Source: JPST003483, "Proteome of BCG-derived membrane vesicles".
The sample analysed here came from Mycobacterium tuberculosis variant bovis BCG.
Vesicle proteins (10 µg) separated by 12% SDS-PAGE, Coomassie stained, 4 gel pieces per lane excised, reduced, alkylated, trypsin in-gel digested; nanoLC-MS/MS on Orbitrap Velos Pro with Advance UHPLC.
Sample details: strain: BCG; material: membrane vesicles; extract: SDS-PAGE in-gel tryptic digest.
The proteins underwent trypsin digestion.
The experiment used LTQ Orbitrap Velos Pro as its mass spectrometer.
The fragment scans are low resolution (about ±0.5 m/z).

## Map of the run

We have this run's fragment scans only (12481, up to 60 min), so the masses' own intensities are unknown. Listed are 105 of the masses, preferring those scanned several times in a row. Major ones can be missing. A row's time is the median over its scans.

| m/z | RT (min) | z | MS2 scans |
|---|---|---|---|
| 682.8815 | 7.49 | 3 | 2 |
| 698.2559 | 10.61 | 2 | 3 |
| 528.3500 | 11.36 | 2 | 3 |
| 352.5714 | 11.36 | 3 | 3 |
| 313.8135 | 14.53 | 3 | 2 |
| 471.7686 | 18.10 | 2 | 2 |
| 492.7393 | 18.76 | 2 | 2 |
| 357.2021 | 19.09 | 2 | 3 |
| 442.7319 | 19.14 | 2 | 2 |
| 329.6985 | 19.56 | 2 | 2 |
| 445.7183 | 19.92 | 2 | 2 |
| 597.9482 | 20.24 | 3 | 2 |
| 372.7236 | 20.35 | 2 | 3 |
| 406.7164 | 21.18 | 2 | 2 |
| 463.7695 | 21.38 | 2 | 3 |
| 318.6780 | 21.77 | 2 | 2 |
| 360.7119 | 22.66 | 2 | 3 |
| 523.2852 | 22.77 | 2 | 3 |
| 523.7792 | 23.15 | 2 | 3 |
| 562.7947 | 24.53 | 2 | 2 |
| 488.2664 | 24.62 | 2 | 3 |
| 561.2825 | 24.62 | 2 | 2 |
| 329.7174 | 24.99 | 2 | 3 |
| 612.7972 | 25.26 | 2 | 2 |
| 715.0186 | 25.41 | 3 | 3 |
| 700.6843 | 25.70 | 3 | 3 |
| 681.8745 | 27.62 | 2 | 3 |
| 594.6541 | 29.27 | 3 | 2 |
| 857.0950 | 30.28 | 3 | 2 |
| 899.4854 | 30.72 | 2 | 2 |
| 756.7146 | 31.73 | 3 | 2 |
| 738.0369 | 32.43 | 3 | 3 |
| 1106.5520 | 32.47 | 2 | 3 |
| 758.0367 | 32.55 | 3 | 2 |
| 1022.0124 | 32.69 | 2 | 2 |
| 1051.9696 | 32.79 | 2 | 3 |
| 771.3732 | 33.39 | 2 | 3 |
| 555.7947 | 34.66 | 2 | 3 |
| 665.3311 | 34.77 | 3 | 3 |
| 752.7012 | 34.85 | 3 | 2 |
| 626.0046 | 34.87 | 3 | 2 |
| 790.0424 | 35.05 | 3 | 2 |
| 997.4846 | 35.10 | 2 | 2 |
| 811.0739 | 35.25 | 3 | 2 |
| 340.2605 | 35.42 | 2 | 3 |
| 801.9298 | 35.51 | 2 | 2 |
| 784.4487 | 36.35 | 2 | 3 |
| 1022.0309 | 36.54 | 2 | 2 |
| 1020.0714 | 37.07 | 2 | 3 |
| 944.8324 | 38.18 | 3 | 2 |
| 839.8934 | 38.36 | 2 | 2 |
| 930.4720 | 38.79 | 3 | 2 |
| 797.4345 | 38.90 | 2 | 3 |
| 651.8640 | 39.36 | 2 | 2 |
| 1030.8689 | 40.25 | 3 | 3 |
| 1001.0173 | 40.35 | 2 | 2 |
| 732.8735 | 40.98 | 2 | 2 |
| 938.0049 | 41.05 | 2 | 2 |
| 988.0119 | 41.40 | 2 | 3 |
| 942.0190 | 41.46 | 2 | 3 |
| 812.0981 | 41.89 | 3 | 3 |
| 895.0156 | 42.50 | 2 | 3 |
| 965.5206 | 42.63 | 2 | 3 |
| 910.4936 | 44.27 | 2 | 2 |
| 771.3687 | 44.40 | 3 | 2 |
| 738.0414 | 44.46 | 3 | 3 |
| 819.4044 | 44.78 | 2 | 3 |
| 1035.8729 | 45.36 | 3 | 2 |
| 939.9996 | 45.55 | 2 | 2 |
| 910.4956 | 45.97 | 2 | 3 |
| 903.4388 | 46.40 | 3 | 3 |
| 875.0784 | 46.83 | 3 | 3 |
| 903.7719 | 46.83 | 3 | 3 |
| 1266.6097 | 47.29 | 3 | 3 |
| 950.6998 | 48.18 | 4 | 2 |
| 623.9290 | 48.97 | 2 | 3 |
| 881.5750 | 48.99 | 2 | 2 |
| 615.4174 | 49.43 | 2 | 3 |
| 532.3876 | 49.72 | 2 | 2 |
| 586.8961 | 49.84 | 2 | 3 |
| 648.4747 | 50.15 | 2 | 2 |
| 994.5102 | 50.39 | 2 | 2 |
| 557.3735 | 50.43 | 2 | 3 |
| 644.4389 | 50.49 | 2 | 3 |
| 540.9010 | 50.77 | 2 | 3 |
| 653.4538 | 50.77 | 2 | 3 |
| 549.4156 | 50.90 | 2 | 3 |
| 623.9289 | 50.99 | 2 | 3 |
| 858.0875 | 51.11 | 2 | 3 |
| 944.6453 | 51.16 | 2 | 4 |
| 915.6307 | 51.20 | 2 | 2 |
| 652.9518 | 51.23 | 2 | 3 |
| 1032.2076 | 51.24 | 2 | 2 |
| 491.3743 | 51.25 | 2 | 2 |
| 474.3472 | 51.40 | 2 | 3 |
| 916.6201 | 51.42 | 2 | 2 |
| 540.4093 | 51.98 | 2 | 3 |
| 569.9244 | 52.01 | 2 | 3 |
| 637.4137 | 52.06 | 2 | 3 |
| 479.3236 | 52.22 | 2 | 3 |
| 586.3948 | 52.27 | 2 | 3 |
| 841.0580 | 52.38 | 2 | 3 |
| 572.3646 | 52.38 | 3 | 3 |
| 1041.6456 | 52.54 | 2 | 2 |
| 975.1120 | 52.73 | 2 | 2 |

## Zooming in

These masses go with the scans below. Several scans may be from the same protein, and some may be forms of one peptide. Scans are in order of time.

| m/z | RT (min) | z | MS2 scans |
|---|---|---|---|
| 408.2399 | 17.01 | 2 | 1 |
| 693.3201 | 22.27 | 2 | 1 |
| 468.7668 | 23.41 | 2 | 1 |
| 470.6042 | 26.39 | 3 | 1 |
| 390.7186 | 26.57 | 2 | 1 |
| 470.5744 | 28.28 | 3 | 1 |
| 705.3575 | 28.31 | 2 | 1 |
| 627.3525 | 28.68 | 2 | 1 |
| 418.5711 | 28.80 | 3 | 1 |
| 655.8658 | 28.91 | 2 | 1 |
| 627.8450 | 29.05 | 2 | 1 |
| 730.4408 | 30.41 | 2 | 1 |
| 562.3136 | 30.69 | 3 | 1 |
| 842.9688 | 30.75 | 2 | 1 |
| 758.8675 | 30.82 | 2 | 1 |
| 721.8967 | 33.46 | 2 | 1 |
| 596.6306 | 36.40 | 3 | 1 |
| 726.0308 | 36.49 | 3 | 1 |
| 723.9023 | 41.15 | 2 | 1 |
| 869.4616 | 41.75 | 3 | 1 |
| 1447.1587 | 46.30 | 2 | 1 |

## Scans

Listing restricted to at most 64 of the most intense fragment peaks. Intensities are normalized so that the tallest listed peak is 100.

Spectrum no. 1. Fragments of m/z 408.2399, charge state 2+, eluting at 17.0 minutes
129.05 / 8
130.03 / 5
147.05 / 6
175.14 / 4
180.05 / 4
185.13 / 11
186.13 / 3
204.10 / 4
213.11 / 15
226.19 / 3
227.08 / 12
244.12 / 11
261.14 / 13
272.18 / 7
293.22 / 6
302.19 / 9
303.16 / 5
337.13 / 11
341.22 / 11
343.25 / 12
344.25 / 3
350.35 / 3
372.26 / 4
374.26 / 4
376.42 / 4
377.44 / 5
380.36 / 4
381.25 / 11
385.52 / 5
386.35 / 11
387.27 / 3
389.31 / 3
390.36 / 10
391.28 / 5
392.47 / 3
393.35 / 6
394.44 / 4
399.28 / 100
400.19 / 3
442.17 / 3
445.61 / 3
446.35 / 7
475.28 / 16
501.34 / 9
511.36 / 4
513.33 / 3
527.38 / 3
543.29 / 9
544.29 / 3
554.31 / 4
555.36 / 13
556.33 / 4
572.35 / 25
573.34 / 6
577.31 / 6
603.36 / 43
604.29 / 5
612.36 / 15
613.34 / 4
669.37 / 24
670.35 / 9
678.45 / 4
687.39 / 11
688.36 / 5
Marked peaks:
147.05: y1 +K
204.10: y2 +G
261.14: y3 +G
374.26: y4 +L
475.28: y5 +T
572.35: y6 +P
244.12: b2 +SR
341.22: b3 +P
442.17: b4 +T
555.36: b5 +L
612.36: b6 +G
669.37: b7 +G
129.05: y1-H2O
554.31: y6-H2O
226.19: b2-H2O
227.08: b2-NH3
527.38: a5
399.28: precursor-H2O 2+
556.33: b5 isotope
573.34: y6 isotope
613.34: b6 isotope
670.35: b7 isotope
Best hit: SRPTLGGK
Probability: 99%
Other possibilities: none

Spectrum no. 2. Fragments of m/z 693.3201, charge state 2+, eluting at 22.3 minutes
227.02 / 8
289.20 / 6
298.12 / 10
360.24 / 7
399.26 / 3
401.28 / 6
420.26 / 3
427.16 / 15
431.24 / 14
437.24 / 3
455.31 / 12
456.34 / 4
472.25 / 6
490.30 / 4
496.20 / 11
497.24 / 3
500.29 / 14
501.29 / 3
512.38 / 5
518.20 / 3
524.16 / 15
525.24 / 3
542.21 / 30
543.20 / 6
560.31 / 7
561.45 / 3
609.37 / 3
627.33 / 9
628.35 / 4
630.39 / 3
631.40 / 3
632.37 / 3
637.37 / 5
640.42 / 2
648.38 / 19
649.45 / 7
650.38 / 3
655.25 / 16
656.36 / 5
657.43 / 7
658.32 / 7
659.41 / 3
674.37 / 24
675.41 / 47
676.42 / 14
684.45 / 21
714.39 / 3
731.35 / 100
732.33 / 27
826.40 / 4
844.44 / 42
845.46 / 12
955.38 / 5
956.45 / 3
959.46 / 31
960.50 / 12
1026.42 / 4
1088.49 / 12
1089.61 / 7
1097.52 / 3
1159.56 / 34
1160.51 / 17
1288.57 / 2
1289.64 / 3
Marked peaks:
289.20: y3 +GGR
360.24: y4 +A
431.24: y5 +A
560.31: y6 +E
674.37: y7 +N
731.35: y8 +G
844.44: y9 +I
959.46: y10 +D
1088.49: y11 +E
1159.56: y12 +A
1288.57: y13 +E
227.02: b2 +PE
298.12: b3 +A
427.16: b4 +E
542.21: b5 +D
655.25: b6 +I
955.38: b9 +GNE
1026.42: b10 +A
1097.52: b11 +A
714.39: y8-NH3
524.16: b5-H2O
637.37: b6-H2O
399.26: a4
627.33: a6
684.45: precursor-H2O 2+
525.24: b5-H2O isotope
561.45: y6 isotope
732.33: y8 isotope
845.46: y9 isotope
956.45: b9 isotope
960.50: y10 isotope
1089.61: y11 isotope
1160.51: y12 isotope
Best hit: PEAEDIGNEAAGGR
Probability: 99%
Other possibilities: none

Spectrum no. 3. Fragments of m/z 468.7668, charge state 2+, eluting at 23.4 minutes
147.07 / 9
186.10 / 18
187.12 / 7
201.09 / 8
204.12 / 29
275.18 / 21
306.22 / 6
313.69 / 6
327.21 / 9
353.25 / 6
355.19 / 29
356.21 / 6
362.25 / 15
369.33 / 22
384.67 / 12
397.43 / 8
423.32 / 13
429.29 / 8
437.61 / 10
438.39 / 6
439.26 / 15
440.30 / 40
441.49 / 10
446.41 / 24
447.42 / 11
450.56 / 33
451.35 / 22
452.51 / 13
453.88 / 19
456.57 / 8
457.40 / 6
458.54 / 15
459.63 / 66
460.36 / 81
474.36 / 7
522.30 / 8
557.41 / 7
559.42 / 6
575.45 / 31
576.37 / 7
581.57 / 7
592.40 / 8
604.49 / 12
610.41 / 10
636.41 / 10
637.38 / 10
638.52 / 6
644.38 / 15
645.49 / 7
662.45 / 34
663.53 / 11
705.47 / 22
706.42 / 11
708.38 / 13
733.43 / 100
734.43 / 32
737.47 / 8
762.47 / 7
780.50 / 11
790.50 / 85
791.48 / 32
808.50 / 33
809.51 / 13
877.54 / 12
Marked peaks:
147.07: y1 +K
204.12: y2 +G
275.18: y3 +A
362.25: y4 +S
610.41: y6 +FT
780.50: y8 +GL
327.21: b3 +RGL
474.36: b4 +F
575.45: b5 +T
662.45: b6 +S
733.43: b7 +A
790.50: b8 +G
592.40: y6-H2O
353.25: y7-H2O 2+
557.41: b5-H2O
644.38: b6-H2O
186.10: a2 or y2-H2O
705.47: y7-H2O or a7
459.63: precursor-H2O 2+
576.37: b5 isotope
663.53: b6 isotope
734.43: b7 isotope
791.48: b8 isotope
Best hit: RGLFTSAGK
Probability: 99%
Other possibilities: none

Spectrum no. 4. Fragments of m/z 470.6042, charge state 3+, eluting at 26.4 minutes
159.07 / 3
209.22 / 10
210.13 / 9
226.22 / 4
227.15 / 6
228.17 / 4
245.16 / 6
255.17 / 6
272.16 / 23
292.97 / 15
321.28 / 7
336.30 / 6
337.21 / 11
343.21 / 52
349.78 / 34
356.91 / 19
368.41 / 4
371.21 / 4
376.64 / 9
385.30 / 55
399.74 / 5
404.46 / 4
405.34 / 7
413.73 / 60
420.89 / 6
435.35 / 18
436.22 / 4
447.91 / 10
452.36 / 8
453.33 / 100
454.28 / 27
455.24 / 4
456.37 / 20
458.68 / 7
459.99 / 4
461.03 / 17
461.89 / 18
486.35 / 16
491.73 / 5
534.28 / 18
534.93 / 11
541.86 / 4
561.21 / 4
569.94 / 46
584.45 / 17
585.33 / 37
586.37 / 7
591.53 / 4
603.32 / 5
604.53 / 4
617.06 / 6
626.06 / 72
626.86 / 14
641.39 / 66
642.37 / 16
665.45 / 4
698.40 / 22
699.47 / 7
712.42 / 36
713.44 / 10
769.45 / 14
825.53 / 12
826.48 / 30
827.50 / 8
Marked peaks:
272.16: y2 +PR
343.21: y3 +A
584.45: y5 +LQ
641.39: y6 +G
321.28: y6 2+
712.42: y7 +A
356.91: y7 2+
825.53: y8 +L
486.35: b4
585.33: b5 +V
698.40: b6 +L
349.78: b6 2+
769.45: b7 +A
385.30: b7 2+
826.48: b8 +G
534.28: b10 2+ +LQ
569.94: b11 2+ +A
255.17: y2-NH3
453.33: y4-H2O
226.22: b2-H2O
227.15: b2-NH3
292.97: y5 2+ or b5 2+
413.73: b8 2+ or y8 2+
586.37: b5 isotope
642.37: y6 isotope
699.47: b6 isotope
713.44: y7 isotope
827.50: b8 isotope
Best hit: RSNQVLAGLQAPR
Probability: 99%
Other possibilities: none

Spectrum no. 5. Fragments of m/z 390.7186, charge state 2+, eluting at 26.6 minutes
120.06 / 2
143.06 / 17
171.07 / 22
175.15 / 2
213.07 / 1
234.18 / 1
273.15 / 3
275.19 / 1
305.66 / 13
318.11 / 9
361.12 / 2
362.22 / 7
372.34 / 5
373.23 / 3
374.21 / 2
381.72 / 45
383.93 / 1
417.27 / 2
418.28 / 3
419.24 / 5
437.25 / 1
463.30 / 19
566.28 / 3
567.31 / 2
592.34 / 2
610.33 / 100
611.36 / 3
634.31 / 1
Against scan 3, this peptide measures about 156.10 Da lighter. The peaks in common include scan 3's y3 and y6. Moved by the same mass: that scan's b3 to 171.07 (b2 here), b4 to 318.11 (b3 here), b5 to 419.24 (b4 here), b8 to 634.31 (b7 here).
Marked peaks:
275.19: y3 +AGK
463.30: y5 +TS
610.33: y6 +F
305.66: y6 2+
171.07: b2 +GL
318.11: b3 +F
419.24: b4 +T
634.31: b7 +SAG
592.34: y6-H2O
143.06: a2
381.72: precursor-H2O 2+
120.06: immonium F
611.36: y6 isotope
Best hit: GLFTSAGK
Probability: 99%
Other possibilities: none

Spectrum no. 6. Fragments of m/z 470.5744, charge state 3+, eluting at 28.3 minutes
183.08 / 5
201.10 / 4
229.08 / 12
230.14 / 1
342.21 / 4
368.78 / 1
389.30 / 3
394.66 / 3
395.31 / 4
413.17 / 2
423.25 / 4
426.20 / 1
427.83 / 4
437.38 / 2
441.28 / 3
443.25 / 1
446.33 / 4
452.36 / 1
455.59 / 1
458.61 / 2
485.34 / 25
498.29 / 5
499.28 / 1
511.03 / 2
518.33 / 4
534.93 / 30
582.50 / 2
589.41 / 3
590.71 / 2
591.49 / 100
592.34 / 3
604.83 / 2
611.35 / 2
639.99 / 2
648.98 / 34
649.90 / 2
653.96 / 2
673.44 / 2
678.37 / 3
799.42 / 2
Marked peaks:
498.29: y4
427.83: y7 2+ +NEI
534.93: y9 2+ +VD
591.49: y10 2+ +L
648.98: y11 2+ +D
229.08: b2 +LD
342.21: b3 +L
799.42: b7
639.99: y11-H2O 2+
201.10: a2
485.34: y8 2+ or b9 2+
499.28: y4 isotope
Best hit: LDLVDNEIGEHR
Probability: 99%
Other possibilities: none

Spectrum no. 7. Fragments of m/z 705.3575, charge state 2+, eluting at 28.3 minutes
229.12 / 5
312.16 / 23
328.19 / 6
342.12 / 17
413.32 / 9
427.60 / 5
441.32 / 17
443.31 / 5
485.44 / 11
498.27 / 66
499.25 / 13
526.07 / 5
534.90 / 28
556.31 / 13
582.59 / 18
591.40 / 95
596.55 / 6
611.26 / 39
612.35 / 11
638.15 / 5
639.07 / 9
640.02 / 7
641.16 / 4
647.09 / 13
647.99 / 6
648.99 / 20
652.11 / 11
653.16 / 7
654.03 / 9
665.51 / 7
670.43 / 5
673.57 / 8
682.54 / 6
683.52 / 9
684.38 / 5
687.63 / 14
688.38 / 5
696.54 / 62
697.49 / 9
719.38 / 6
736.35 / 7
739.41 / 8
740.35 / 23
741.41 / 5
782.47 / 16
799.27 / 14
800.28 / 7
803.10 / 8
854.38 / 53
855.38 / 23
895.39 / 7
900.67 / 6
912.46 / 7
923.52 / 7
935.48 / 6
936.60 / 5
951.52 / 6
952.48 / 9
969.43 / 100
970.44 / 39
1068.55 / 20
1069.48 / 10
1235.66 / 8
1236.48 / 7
The same neutral mass as scan 6, in a different charge state and at about the same time. The peaks in common include scan 6's b2, b3, b7, y4, y7 2+, y9 2+, y10 2+ and y11 2+.
Marked peaks:
312.16: y2 +HR
498.27: y4 +GE
611.26: y5 +I
740.35: y6 +E
854.38: y7 +N
427.60: y7 2+
969.43: y8 +D
485.44: y8 2+
1068.55: y9 +V
534.90: y9 2+
591.40: y10 2+ +L
648.99: y11 2+ +D
229.12: b2 +LD
342.12: b3 +L
556.31: b5 +VD
670.43: b6 +N
799.27: b7 +E
912.46: b8 +I
1235.66: b11 +GEH
895.39: b8-NH3
952.48: b9-NH3
413.32: a4
441.32: b4 or y3
696.54: precursor-H2O 2+
499.25: y4 isotope
612.35: y5 isotope
741.41: y6 isotope
800.28: b7 isotope
855.38: y7 isotope
970.44: y8 isotope
1069.48: y9 isotope
1236.48: b11 isotope
Best hit: LDLVDNEIGEHR
Probability: 99%
Other possibilities: none

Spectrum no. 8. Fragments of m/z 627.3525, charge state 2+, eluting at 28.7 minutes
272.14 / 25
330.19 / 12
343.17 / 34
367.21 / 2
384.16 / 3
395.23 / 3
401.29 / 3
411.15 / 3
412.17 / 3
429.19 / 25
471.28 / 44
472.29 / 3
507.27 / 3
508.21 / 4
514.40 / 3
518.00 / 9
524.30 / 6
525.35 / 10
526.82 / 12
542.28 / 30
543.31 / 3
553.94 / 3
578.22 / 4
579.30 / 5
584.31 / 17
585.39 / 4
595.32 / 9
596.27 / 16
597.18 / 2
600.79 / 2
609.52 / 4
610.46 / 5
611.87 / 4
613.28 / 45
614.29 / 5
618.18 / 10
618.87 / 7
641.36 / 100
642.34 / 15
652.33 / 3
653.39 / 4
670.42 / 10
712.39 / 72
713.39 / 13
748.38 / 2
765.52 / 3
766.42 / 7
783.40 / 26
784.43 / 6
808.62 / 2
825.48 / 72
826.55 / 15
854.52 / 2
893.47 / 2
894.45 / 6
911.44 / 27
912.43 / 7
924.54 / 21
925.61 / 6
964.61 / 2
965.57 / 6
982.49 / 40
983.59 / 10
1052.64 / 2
Relative to scan 4, the neutral mass is about 156.10 Da lighter. The peaks in common include that scan's y2, y3, y5, y6, y7 and y8. Moved by the same mass: scan 4's b4 to 330.19 (b3 here), b5 to 429.19 (b4 here), b6 to 542.28 (b5 here), b7 to 613.28 (b6 here), b8 to 670.42 (b7 here).
Marked peaks:
272.14: y2 +PR
343.17: y3 +A
471.28: y4 +Q
584.31: y5 +L
641.36: y6 +G
712.39: y7 +A
825.48: y8 +L
924.54: y9 +V
1052.64: y10 +Q
526.82: y10 2+
330.19: b3 +SNQ
429.19: b4 +V
542.28: b5 +L
613.28: b6 +A
670.42: b7 +G
783.40: b8 +L
911.44: b9 +Q
982.49: b10 +A
411.15: b4-H2O
412.17: b4-NH3
524.30: b5-H2O
525.35: b5-NH3
595.32: b6-H2O
596.27: b6-NH3
652.33: b7-H2O
653.39: b7-NH3
765.52: b8-H2O
766.42: b8-NH3
893.47: b9-H2O
894.45: b9-NH3
964.61: b10-H2O
965.57: b10-NH3
401.29: a4
618.18: precursor-H2O 2+
472.29: y4 isotope
543.31: b5 isotope
597.18: b6-NH3 isotope
614.29: b6 isotope
642.34: y6 isotope
713.39: y7 isotope
784.43: b8 isotope
826.55: y8 isotope
912.43: b9 isotope
925.61: y9 isotope
983.59: b10 isotope
Best hit: SNQVLAGLQAPR
Probability: 99%
Other possibilities: none

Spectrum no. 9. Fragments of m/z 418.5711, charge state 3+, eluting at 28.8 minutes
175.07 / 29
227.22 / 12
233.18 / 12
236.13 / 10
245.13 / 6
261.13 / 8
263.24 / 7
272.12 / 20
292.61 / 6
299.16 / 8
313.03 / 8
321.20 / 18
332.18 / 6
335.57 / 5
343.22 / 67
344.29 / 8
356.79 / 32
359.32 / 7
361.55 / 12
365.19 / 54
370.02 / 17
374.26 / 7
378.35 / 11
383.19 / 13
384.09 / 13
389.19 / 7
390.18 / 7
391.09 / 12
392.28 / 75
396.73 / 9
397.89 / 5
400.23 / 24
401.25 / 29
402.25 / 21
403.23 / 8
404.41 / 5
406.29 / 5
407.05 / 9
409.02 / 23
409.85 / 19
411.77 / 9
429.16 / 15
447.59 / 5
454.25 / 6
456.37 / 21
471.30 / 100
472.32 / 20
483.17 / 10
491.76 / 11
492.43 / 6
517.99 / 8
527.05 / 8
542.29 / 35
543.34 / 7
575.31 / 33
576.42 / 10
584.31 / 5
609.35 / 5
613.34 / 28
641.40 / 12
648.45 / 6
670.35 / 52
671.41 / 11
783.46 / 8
Same neutral mass as scan 8, in a different charge state and at about the same time. Recurring here: that scan's b7, b8, y2, y3, y4, y5, y6 and y10 2+.
Marked peaks:
175.07: y1 +R
272.12: y2 +P
343.22: y3 +A
471.30: y4 +Q
236.13: y4 2+
584.31: y5 +L
641.40: y6 +G
321.20: y6 2+
356.79: y7 2+ +A
527.05: y10 2+ +QVL
429.16: b4
542.29: b5 +L
613.34: b6 +A
670.35: b7 +G
783.46: b8 +L
392.28: b8 2+
456.37: b9 2+ +Q
491.76: b10 2+ +A
383.19: b8-H2O 2+
401.25: a4
472.32: y4 isotope
543.34: b5 isotope
671.41: b7 isotope
Best hit: SNQVLAGLQAPR
Probability: 99%
Other possibilities: none

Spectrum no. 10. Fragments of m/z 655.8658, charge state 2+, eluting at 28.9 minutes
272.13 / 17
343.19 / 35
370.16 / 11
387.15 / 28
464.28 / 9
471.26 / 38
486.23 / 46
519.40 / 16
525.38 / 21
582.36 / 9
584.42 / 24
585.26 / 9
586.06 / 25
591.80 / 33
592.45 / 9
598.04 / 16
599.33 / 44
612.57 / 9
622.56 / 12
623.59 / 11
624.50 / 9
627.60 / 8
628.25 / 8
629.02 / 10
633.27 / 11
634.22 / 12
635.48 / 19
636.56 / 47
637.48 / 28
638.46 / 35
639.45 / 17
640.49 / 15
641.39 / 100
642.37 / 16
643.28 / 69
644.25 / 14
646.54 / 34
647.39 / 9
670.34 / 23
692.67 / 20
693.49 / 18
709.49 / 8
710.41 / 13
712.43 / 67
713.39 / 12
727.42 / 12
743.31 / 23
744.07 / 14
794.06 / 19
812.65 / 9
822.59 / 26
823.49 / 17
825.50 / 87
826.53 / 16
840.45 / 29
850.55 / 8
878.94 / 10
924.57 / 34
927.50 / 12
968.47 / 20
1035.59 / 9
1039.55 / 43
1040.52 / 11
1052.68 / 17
Relative to scan 9, the neutral mass is about 57.03 Da heavier. Recurring here: that scan's y2, y3, y4, y5 and y6. Shifted by that mass: scan 9's b4 to 486.23, b5 to 599.33, b6 to 670.34, b7 to 727.42, b8 to 840.45.
Marked peaks:
272.13: y2 +PR
343.19: y3 +A
471.26: y4 +Q
584.42: y5 +L
641.39: y6 +G
712.43: y7 +A
825.50: y8 +L
924.57: y9 +V
1052.68: y10 +Q
387.15: b3 +(cam)-SNQ
486.23: b4 +V
599.33: b5 +L
670.34: b6 +A
727.42: b7 +G
840.45: b8 +L
968.47: b9 +Q
1039.55: b10 +A
1035.59: y10-NH3
370.16: b3-NH3
582.36: b5-NH3
646.54: precursor-H2O 2+
585.26: y5 isotope
642.37: y6 isotope
713.39: y7 isotope
826.53: y8 isotope
1040.52: b10 isotope
Best hit: (cam)-SNQVLAGLQAPR
Probability: 70%
Other possibilities: none

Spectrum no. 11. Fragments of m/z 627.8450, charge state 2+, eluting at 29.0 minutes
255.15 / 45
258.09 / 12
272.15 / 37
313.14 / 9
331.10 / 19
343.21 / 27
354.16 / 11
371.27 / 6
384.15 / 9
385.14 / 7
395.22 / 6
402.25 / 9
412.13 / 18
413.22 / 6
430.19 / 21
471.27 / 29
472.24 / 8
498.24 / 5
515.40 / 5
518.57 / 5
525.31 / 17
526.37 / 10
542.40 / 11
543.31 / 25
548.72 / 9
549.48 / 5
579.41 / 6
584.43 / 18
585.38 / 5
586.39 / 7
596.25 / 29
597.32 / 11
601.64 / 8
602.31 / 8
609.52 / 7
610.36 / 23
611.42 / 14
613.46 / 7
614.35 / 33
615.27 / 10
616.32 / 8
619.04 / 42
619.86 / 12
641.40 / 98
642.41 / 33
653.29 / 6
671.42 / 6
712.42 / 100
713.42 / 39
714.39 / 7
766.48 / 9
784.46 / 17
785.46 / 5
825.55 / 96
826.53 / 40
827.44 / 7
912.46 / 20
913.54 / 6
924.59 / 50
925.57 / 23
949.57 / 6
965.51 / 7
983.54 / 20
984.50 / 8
Against scan 9, the neutral mass is about 0.98 Da heavier. The peaks in common include scan 9's y2, y3, y4, y5 and y6.
Marked peaks:
272.15: y2 +PR
343.21: y3 +A
471.27: y4 +Q
584.43: y5 +L
641.40: y6 +G
712.42: y7 +A
825.55: y8 +L
924.59: y9 +V
331.10: b3 +SN(deam)Q
430.19: b4 +V
543.31: b5 +L
614.35: b6 +A
671.42: b7 +G
784.46: b8 +L
912.46: b9 +Q
983.54: b10 +A
255.15: y2-NH3
313.14: b3-H2O
412.13: b4-H2O
525.31: b5-H2O
596.25: b6-H2O
653.29: b7-H2O
766.48: b8-H2O
965.51: b10-H2O
402.25: a4
515.40: a5
586.39: a6
619.04: precursor-H2O 2+
472.24: y4 isotope
585.38: y5 isotope
615.27: b6 isotope
642.41: y6 isotope
713.42: y7 isotope
785.46: b8 isotope
826.53: y8 isotope
913.54: b9 isotope
925.57: y9 isotope
984.50: b10 isotope
Best hit: SN(deam)QVLAGLQAPR
Probability: 65%
Other possibilities: SNQ(deam)VLAGLQAPR [35%]
The doubt is over which residue is modified.

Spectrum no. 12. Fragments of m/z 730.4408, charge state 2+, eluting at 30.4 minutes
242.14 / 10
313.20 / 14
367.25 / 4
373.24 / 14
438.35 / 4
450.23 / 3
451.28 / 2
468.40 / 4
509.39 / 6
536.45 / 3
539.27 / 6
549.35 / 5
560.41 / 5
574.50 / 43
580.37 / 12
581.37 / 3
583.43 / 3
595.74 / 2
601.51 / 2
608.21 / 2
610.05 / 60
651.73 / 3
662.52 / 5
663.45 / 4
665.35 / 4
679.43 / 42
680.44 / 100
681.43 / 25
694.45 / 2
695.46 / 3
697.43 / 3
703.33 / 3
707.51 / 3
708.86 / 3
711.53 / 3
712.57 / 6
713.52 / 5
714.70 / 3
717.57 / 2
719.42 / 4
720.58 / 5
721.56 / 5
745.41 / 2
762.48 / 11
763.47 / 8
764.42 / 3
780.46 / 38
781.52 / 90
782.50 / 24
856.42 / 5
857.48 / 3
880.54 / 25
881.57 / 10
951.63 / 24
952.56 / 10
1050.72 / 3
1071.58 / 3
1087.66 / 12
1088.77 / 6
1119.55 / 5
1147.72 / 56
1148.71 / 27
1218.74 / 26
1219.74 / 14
Marked peaks:
373.24: y3 +PTR
583.43: y5 +PL
680.44: y6 +P
781.52: y7 +T
880.54: y8 +V
951.63: y9 +A
1050.72: y10 +V
1147.72: y11 +P
574.50: y11 2+
1218.74: y12 +A
610.05: y12 2+
242.14: b2 +LQ
313.20: b3 +A
509.39: b5 +PV
580.37: b6 +A
679.43: b7 +V
780.46: b8 +T
1087.66: b11 +PPL
468.40: y4-H2O
762.48: b8-H2O
721.56: precursor-H2O 2+
581.37: b6 isotope
681.43: y6 isotope
782.50: y7 isotope
881.57: y8 isotope
952.56: y9 isotope
1088.77: b11 isotope
1148.71: y11 isotope
1219.74: y12 isotope
Best hit: LQAPVAVTPPLPTR
Probability: 99%
Other possibilities: none

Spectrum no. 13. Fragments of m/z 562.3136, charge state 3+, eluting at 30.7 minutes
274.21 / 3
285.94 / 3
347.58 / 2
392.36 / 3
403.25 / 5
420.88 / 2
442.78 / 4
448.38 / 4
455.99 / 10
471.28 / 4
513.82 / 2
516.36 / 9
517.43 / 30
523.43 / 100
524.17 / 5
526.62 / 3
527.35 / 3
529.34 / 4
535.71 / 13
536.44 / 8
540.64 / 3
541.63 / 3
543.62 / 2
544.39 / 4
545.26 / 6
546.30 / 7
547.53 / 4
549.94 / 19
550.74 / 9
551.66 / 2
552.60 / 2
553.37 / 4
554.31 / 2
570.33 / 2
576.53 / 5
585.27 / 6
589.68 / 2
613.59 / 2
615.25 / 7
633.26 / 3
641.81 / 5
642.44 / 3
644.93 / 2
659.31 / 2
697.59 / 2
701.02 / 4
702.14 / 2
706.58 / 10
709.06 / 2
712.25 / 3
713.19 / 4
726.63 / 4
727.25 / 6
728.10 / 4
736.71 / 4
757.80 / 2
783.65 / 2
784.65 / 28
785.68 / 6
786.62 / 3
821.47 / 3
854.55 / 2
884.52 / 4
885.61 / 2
Marked peaks:
274.21: y2 +RV
403.25: y3 +E
516.36: y4 +I
535.71: b11 2+
706.58: b14 2+ +VIE
784.65: b15 2+ +R
517.43: b15-H2O 3+
Best hit: NKSPITAAGTEVIERV
Probability: 99%
Other possibilities: none

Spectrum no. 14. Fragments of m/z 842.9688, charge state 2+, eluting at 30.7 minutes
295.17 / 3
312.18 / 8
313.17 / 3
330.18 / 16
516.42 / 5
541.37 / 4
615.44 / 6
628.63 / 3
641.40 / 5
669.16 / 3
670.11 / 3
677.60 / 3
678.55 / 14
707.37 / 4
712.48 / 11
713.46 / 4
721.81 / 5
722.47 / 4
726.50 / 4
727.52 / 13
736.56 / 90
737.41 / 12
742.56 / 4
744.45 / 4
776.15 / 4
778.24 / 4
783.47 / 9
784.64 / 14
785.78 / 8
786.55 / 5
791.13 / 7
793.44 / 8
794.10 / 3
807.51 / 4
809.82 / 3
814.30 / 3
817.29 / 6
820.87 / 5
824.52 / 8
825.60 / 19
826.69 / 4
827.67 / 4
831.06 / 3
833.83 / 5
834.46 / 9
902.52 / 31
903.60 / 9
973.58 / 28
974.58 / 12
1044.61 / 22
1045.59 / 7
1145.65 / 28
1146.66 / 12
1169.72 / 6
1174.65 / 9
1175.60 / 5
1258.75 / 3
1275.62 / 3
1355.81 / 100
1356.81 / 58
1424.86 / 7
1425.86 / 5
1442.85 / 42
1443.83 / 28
Marked peaks:
516.42: y4
615.44: y5 +V
744.45: y6 +E
902.52: y8 +GT
973.58: y9 +A
1044.61: y10 +A
1145.65: y11 +T
1258.75: y12 +I
1355.81: y13 +P
678.55: y13 2+
1442.85: y14 +S
330.18: b3 +NKS
641.40: b6 +PIT
712.48: b7 +A
783.47: b8 +A
1169.72: b12
784.64: b15 2+ +IER
726.50: y6-H2O
727.52: y6-NH3
1424.86: y14-H2O
312.18: b3-H2O
713.46: b7 isotope
903.60: y8 isotope
974.58: y9 isotope
1045.59: y10 isotope
1146.66: y11 isotope
1356.81: y13 isotope
1443.83: y14 isotope
Best hit: NKSPITAAGTEVIERV
Probability: 99%
Other possibilities: none

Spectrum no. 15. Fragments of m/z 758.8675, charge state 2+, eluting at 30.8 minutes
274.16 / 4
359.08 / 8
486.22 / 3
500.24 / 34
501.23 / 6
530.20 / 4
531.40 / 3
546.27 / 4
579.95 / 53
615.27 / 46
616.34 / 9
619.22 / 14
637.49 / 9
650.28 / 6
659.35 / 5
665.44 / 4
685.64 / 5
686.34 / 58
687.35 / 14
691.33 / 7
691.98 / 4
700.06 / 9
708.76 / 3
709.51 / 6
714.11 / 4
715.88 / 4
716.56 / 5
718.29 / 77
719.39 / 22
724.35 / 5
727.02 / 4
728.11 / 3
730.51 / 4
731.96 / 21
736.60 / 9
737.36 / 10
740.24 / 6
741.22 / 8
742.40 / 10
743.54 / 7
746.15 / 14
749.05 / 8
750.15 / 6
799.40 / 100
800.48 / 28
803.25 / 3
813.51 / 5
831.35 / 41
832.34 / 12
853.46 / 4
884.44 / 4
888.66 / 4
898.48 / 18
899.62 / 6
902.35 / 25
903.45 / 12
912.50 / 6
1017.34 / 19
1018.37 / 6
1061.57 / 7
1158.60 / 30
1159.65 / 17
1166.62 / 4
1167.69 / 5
Marked peaks:
500.24: y4
615.27: y5 +D
686.34: y6 +A
799.40: y7 +L
898.48: y8 +V
1061.57: y9 +Y
1158.60: y10 +P
579.95: y10 2+
637.49: y11 2+ +D
730.51: y13 2+ +DA
359.08: b4
619.22: b6 +PY
718.29: b7 +V
831.35: b8 +L
902.35: b9 +A
1017.34: b10 +D
884.44: b9-H2O
501.23: y4 isotope
616.34: y5 isotope
687.35: y6 isotope
719.39: b7 isotope
800.48: y7 isotope
832.34: b8 isotope
899.62: y8 isotope
903.45: b9 isotope
1018.37: b10 isotope
1159.65: y10 isotope
Best hit: GDADPYVLADPVER
Probability: 99%
Other possibilities: none

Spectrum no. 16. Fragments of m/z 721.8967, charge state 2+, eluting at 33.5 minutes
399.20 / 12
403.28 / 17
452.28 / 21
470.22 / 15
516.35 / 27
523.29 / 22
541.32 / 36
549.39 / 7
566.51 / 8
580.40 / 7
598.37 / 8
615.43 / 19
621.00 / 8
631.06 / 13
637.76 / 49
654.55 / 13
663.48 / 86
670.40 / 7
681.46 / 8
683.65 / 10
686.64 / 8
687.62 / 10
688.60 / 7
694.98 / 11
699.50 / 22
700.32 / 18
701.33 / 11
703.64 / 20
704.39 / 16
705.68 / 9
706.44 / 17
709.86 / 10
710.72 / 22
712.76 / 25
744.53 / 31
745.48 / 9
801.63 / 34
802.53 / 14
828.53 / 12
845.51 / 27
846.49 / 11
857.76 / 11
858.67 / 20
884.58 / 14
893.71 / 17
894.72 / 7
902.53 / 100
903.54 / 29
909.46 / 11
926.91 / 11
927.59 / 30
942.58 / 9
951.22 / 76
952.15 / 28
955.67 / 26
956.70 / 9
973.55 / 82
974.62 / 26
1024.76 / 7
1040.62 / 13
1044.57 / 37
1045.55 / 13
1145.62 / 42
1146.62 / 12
Compared with scan 13, this peptide measures about 242.14 Da lighter. Recurring here: that scan's y3 and y4. Shifted by that mass, divided by the ion's charge: that scan's b15 2+ to 663.48 (b13 2+ here).
Marked peaks:
403.28: y3 +ERV
516.35: y4 +I
615.43: y5 +V
744.53: y6 +E
845.51: y7 +T
902.53: y8 +G
973.55: y9 +A
1044.57: y10 +A
1145.62: y11 +T
399.20: b4
470.22: b5 +A
541.32: b6 +A
699.50: b8 +GT
927.59: b10 +EV
1040.62: b11 +I
663.48: b13 2+ +ER
452.28: b5-H2O
523.29: b6-H2O
580.40: b7-H2O
681.46: b8-H2O
909.46: b10-H2O
828.53: b9 or y7-NH3
745.48: y6 isotope
846.49: y7 isotope
903.54: y8 isotope
974.62: y9 isotope
1045.55: y10 isotope
1146.62: y11 isotope
Best hit: SPITAAGTEVIERV
Probability: 99%
Other possibilities: none

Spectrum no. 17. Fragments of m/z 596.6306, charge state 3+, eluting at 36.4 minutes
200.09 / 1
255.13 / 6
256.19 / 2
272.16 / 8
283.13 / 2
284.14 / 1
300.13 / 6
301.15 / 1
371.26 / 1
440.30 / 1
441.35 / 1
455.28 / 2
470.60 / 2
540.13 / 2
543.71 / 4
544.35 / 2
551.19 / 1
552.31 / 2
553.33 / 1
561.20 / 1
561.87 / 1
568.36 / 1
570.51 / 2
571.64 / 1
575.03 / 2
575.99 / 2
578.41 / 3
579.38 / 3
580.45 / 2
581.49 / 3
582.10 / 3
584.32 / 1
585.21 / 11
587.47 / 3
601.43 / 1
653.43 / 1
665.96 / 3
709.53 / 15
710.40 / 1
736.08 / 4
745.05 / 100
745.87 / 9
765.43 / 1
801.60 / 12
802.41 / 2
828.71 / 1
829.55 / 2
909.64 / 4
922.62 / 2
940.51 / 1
Marked peaks:
543.71: y9 2+
665.96: y11 2+ +ED
709.53: y12 2+ +S
745.05: y13 2+ +A
801.60: y14 2+ +L
300.13: b2 +WL
587.47: b5 +ASE
272.16: a2
Best hit: WLASEDFSQAIDHLR
Probability: 99%
Other possibilities: none

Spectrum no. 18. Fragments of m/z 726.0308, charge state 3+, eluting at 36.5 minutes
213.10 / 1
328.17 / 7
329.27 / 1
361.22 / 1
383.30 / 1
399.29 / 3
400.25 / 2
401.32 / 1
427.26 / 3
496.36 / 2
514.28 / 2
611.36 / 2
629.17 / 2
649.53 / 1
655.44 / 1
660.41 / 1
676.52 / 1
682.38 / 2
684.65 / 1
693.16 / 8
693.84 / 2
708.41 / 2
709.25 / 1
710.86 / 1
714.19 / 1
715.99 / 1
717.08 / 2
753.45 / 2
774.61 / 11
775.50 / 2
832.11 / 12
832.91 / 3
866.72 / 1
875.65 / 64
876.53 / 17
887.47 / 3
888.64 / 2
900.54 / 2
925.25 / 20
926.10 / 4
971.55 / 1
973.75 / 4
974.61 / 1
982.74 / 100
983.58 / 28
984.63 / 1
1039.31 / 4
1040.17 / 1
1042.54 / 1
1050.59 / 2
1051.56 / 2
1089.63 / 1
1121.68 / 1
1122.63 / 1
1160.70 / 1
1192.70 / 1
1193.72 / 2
Marked peaks:
682.38: y6
875.65: y16 2+
925.25: y17 2+ +V
982.74: y18 2+ +D
1039.31: y19 2+ +L
328.17: b3 +VLD
427.26: b4 +V
399.29: a4
693.16: y13 2+ or y19 3+
774.61: y14 2+ or b15-H2O 2+
832.11: y15 2+ or b16-H2O 2+
Best hit: VLDVSDYQDVAAFAADIHAR
Probability: 99%
Other possibilities: none

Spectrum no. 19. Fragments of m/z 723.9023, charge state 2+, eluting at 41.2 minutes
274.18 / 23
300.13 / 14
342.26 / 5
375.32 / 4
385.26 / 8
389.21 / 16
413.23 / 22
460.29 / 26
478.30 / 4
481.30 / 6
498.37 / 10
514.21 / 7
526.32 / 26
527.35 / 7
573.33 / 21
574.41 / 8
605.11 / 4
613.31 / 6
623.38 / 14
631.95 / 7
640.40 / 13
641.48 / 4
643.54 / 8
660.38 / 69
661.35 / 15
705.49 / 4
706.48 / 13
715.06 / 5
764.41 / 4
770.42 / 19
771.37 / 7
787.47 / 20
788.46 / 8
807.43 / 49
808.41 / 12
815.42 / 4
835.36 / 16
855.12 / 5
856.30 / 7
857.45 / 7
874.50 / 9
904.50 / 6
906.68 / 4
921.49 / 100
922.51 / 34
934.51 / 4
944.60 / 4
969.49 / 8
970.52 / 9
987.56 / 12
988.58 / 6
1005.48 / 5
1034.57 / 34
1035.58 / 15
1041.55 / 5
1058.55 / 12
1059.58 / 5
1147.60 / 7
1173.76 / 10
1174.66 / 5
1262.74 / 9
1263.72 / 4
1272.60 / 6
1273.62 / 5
Marked peaks:
274.18: y2 +VR
389.21: y3 +D
460.29: y4 +A
573.33: y5 +L
660.38: y6 +S
807.43: y7 +F
921.49: y8 +N
1034.57: y9 +L
1147.60: y10 +L
1262.74: y11 +D
631.95: y11 2+
300.13: b3 +ALD
413.23: b4 +L
526.32: b5 +L
640.40: b6 +N
787.47: b7 +F
874.50: b8 +S
987.56: b9 +L
1058.55: b10 +A
1173.76: b11 +D
1272.60: b12 +V
904.50: y8-NH3
623.38: b6-NH3
770.42: b7-NH3
969.49: b9-H2O
970.52: b9-NH3
1041.55: b10-NH3
385.26: a4
498.37: a5
715.06: precursor-H2O 2+
527.35: b5 isotope
641.48: b6 isotope
661.35: y6 isotope
771.37: b7-NH3 isotope
788.46: b7 isotope
808.41: y7 isotope
922.51: y8 isotope
988.58: b9 isotope
1035.58: y9 isotope
1059.58: b10 isotope
1174.66: b11 isotope
1263.72: y11 isotope
1273.62: b12 isotope
Best hit: ALDLLNFSLADVR
Probability: 99%
Other possibilities: none

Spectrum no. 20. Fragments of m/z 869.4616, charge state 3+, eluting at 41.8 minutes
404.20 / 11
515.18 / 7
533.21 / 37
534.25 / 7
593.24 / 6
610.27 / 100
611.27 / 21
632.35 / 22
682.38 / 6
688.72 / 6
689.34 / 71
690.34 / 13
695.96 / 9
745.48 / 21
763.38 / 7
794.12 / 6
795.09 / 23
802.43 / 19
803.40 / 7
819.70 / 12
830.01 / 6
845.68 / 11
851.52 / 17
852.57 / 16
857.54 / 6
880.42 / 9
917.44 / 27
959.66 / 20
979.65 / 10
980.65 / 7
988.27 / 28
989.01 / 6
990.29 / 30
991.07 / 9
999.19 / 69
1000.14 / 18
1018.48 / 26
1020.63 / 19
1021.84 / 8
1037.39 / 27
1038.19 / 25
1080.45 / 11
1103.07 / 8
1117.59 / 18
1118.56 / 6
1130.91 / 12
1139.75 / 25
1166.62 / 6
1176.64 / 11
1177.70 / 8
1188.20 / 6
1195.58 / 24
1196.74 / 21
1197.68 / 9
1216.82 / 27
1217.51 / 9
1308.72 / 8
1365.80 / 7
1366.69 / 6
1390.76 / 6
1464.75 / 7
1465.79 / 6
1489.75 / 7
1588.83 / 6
Marked peaks:
404.20: y3 +QTR
533.21: y4 +E
632.35: y5 +V
689.34: y6 +G
802.43: y7 +L
917.44: y8 +D
1018.48: y9 +T
1117.59: y10 +V
794.12: y15 2+
999.19: y19 2+
1139.75: y22 2+ +PAL
610.27: b6
1020.63: b10
1176.64: b12 +GV
1390.76: b14 +DV
695.96: b14 2+
1489.75: b15 +V
745.48: b15 2+
1588.83: b16 +V
795.09: b16 2+
845.68: b17 2+ +T
959.66: b19 2+ +DL
988.27: b20 2+ +G
1037.39: b21 2+ +V
1216.82: b24 2+ +EQT
515.18: y4-H2O
990.29: y19-H2O 2+
1188.20: y23-H2O 2+
593.24: b6-NH3
534.25: y4 isotope
611.27: b6 isotope
803.40: y7 isotope
1118.56: y10 isotope
1177.70: b12 isotope
Best hit: VNDPALPELAGVDVVVTDLGVEQTR
Probability: 99%
Other possibilities: none

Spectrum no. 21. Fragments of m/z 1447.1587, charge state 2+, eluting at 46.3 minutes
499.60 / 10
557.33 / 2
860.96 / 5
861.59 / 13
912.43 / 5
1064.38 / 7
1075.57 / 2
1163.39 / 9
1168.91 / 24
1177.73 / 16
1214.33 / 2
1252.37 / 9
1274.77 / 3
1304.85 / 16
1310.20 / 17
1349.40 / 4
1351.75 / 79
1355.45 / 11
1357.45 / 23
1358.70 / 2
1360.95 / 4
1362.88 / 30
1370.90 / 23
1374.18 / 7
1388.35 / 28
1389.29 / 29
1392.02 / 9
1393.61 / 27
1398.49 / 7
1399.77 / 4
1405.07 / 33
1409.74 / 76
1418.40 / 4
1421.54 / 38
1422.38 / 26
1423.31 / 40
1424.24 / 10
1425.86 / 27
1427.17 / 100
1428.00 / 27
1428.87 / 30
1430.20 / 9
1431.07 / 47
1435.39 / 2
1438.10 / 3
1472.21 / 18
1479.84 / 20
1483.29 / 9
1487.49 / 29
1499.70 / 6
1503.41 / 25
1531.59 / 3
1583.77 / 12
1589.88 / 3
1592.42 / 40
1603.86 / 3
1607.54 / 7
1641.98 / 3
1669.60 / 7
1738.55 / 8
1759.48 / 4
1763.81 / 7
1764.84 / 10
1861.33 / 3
Marked peaks: none made
Best hit: unidentified

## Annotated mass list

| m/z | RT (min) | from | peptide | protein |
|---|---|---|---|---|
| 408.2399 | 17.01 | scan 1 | SRPTLGGK | Rv2456c |
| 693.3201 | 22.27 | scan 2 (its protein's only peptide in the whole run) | PEAEDIGNEAAGGR | clcA (rests on one peptide) |
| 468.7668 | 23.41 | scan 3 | RGLFTSAGK | rodA |
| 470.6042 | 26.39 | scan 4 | RSNQVLAGLQAPR | Transmembrane protein (A0A2I7WA45) |
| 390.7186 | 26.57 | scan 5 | GLFTSAGK | rodA |
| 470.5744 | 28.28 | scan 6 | LDLVDNEIGEHR | rodA |
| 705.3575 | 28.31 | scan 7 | LDLVDNEIGEHR | rodA |
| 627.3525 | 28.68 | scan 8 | SNQVLAGLQAPR | Transmembrane protein (A0A2I7WA45) |
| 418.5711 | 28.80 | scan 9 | SNQVLAGLQAPR | Transmembrane protein (A0A2I7WA45) |
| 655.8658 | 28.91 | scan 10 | (cam)-SNQVLAGLQAPR (uncertain) | Transmembrane protein (A0A2I7WA45), if the peptide is right |
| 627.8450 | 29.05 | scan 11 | SN(deam)QVLAGLQAPR (site uncertain) | Transmembrane protein (A0A2I7WA45) |
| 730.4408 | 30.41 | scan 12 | LQAPVAVTPPLPTR | rodA |
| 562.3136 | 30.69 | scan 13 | NKSPITAAGTEVIERV | rodA |
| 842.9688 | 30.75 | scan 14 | NKSPITAAGTEVIERV | rodA |
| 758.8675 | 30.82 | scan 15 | GDADPYVLADPVER | ephE |
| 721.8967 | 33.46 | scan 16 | SPITAAGTEVIERV | rodA |
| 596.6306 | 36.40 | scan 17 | WLASEDFSQAIDHLR | ephE |
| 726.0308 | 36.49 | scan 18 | VLDVSDYQDVAAFAADIHAR | Short-chain alcohol dehydrogenase/reductase (A0A655IJ12) |
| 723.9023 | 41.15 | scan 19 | ALDLLNFSLADVR | Rv2456c |
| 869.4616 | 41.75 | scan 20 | VNDPALPELAGVDVVVTDLGVEQTR | Magnesium transporter MgtE (A0AA44LN24) |
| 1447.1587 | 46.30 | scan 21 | not assigned | - |

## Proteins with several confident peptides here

- Scans 1 and 19: 2 peptides of Uncharacterized MFS-type transporter Rv2456c (Rv2456c, P9WJX1). These scans cover residues 15-27 and 411-418 of its 418 residues.
- Scans 3, 5, 6, 7, 12, 13, 14 and 16: 6 peptides of Peptidoglycan glycosyltransferase RodA (rodA, P9WN99). These scans cover residues 5-18, 99-110, 205-213 and 454-469 of its 469 residues.
- Scans 4, 8, 9 and 11: 2 peptides of Transmembrane protein (CAB90_02951, A0A2I7WA45). These scans cover residues 101-113 of its 141 residues. Scan 10 may belong here too.
- Scans 15 and 17: 2 peptides of Epoxide hydrolase (ephE, A0A654T6C1). These scans cover residues 209-223 and 271-284 of its 327 residues.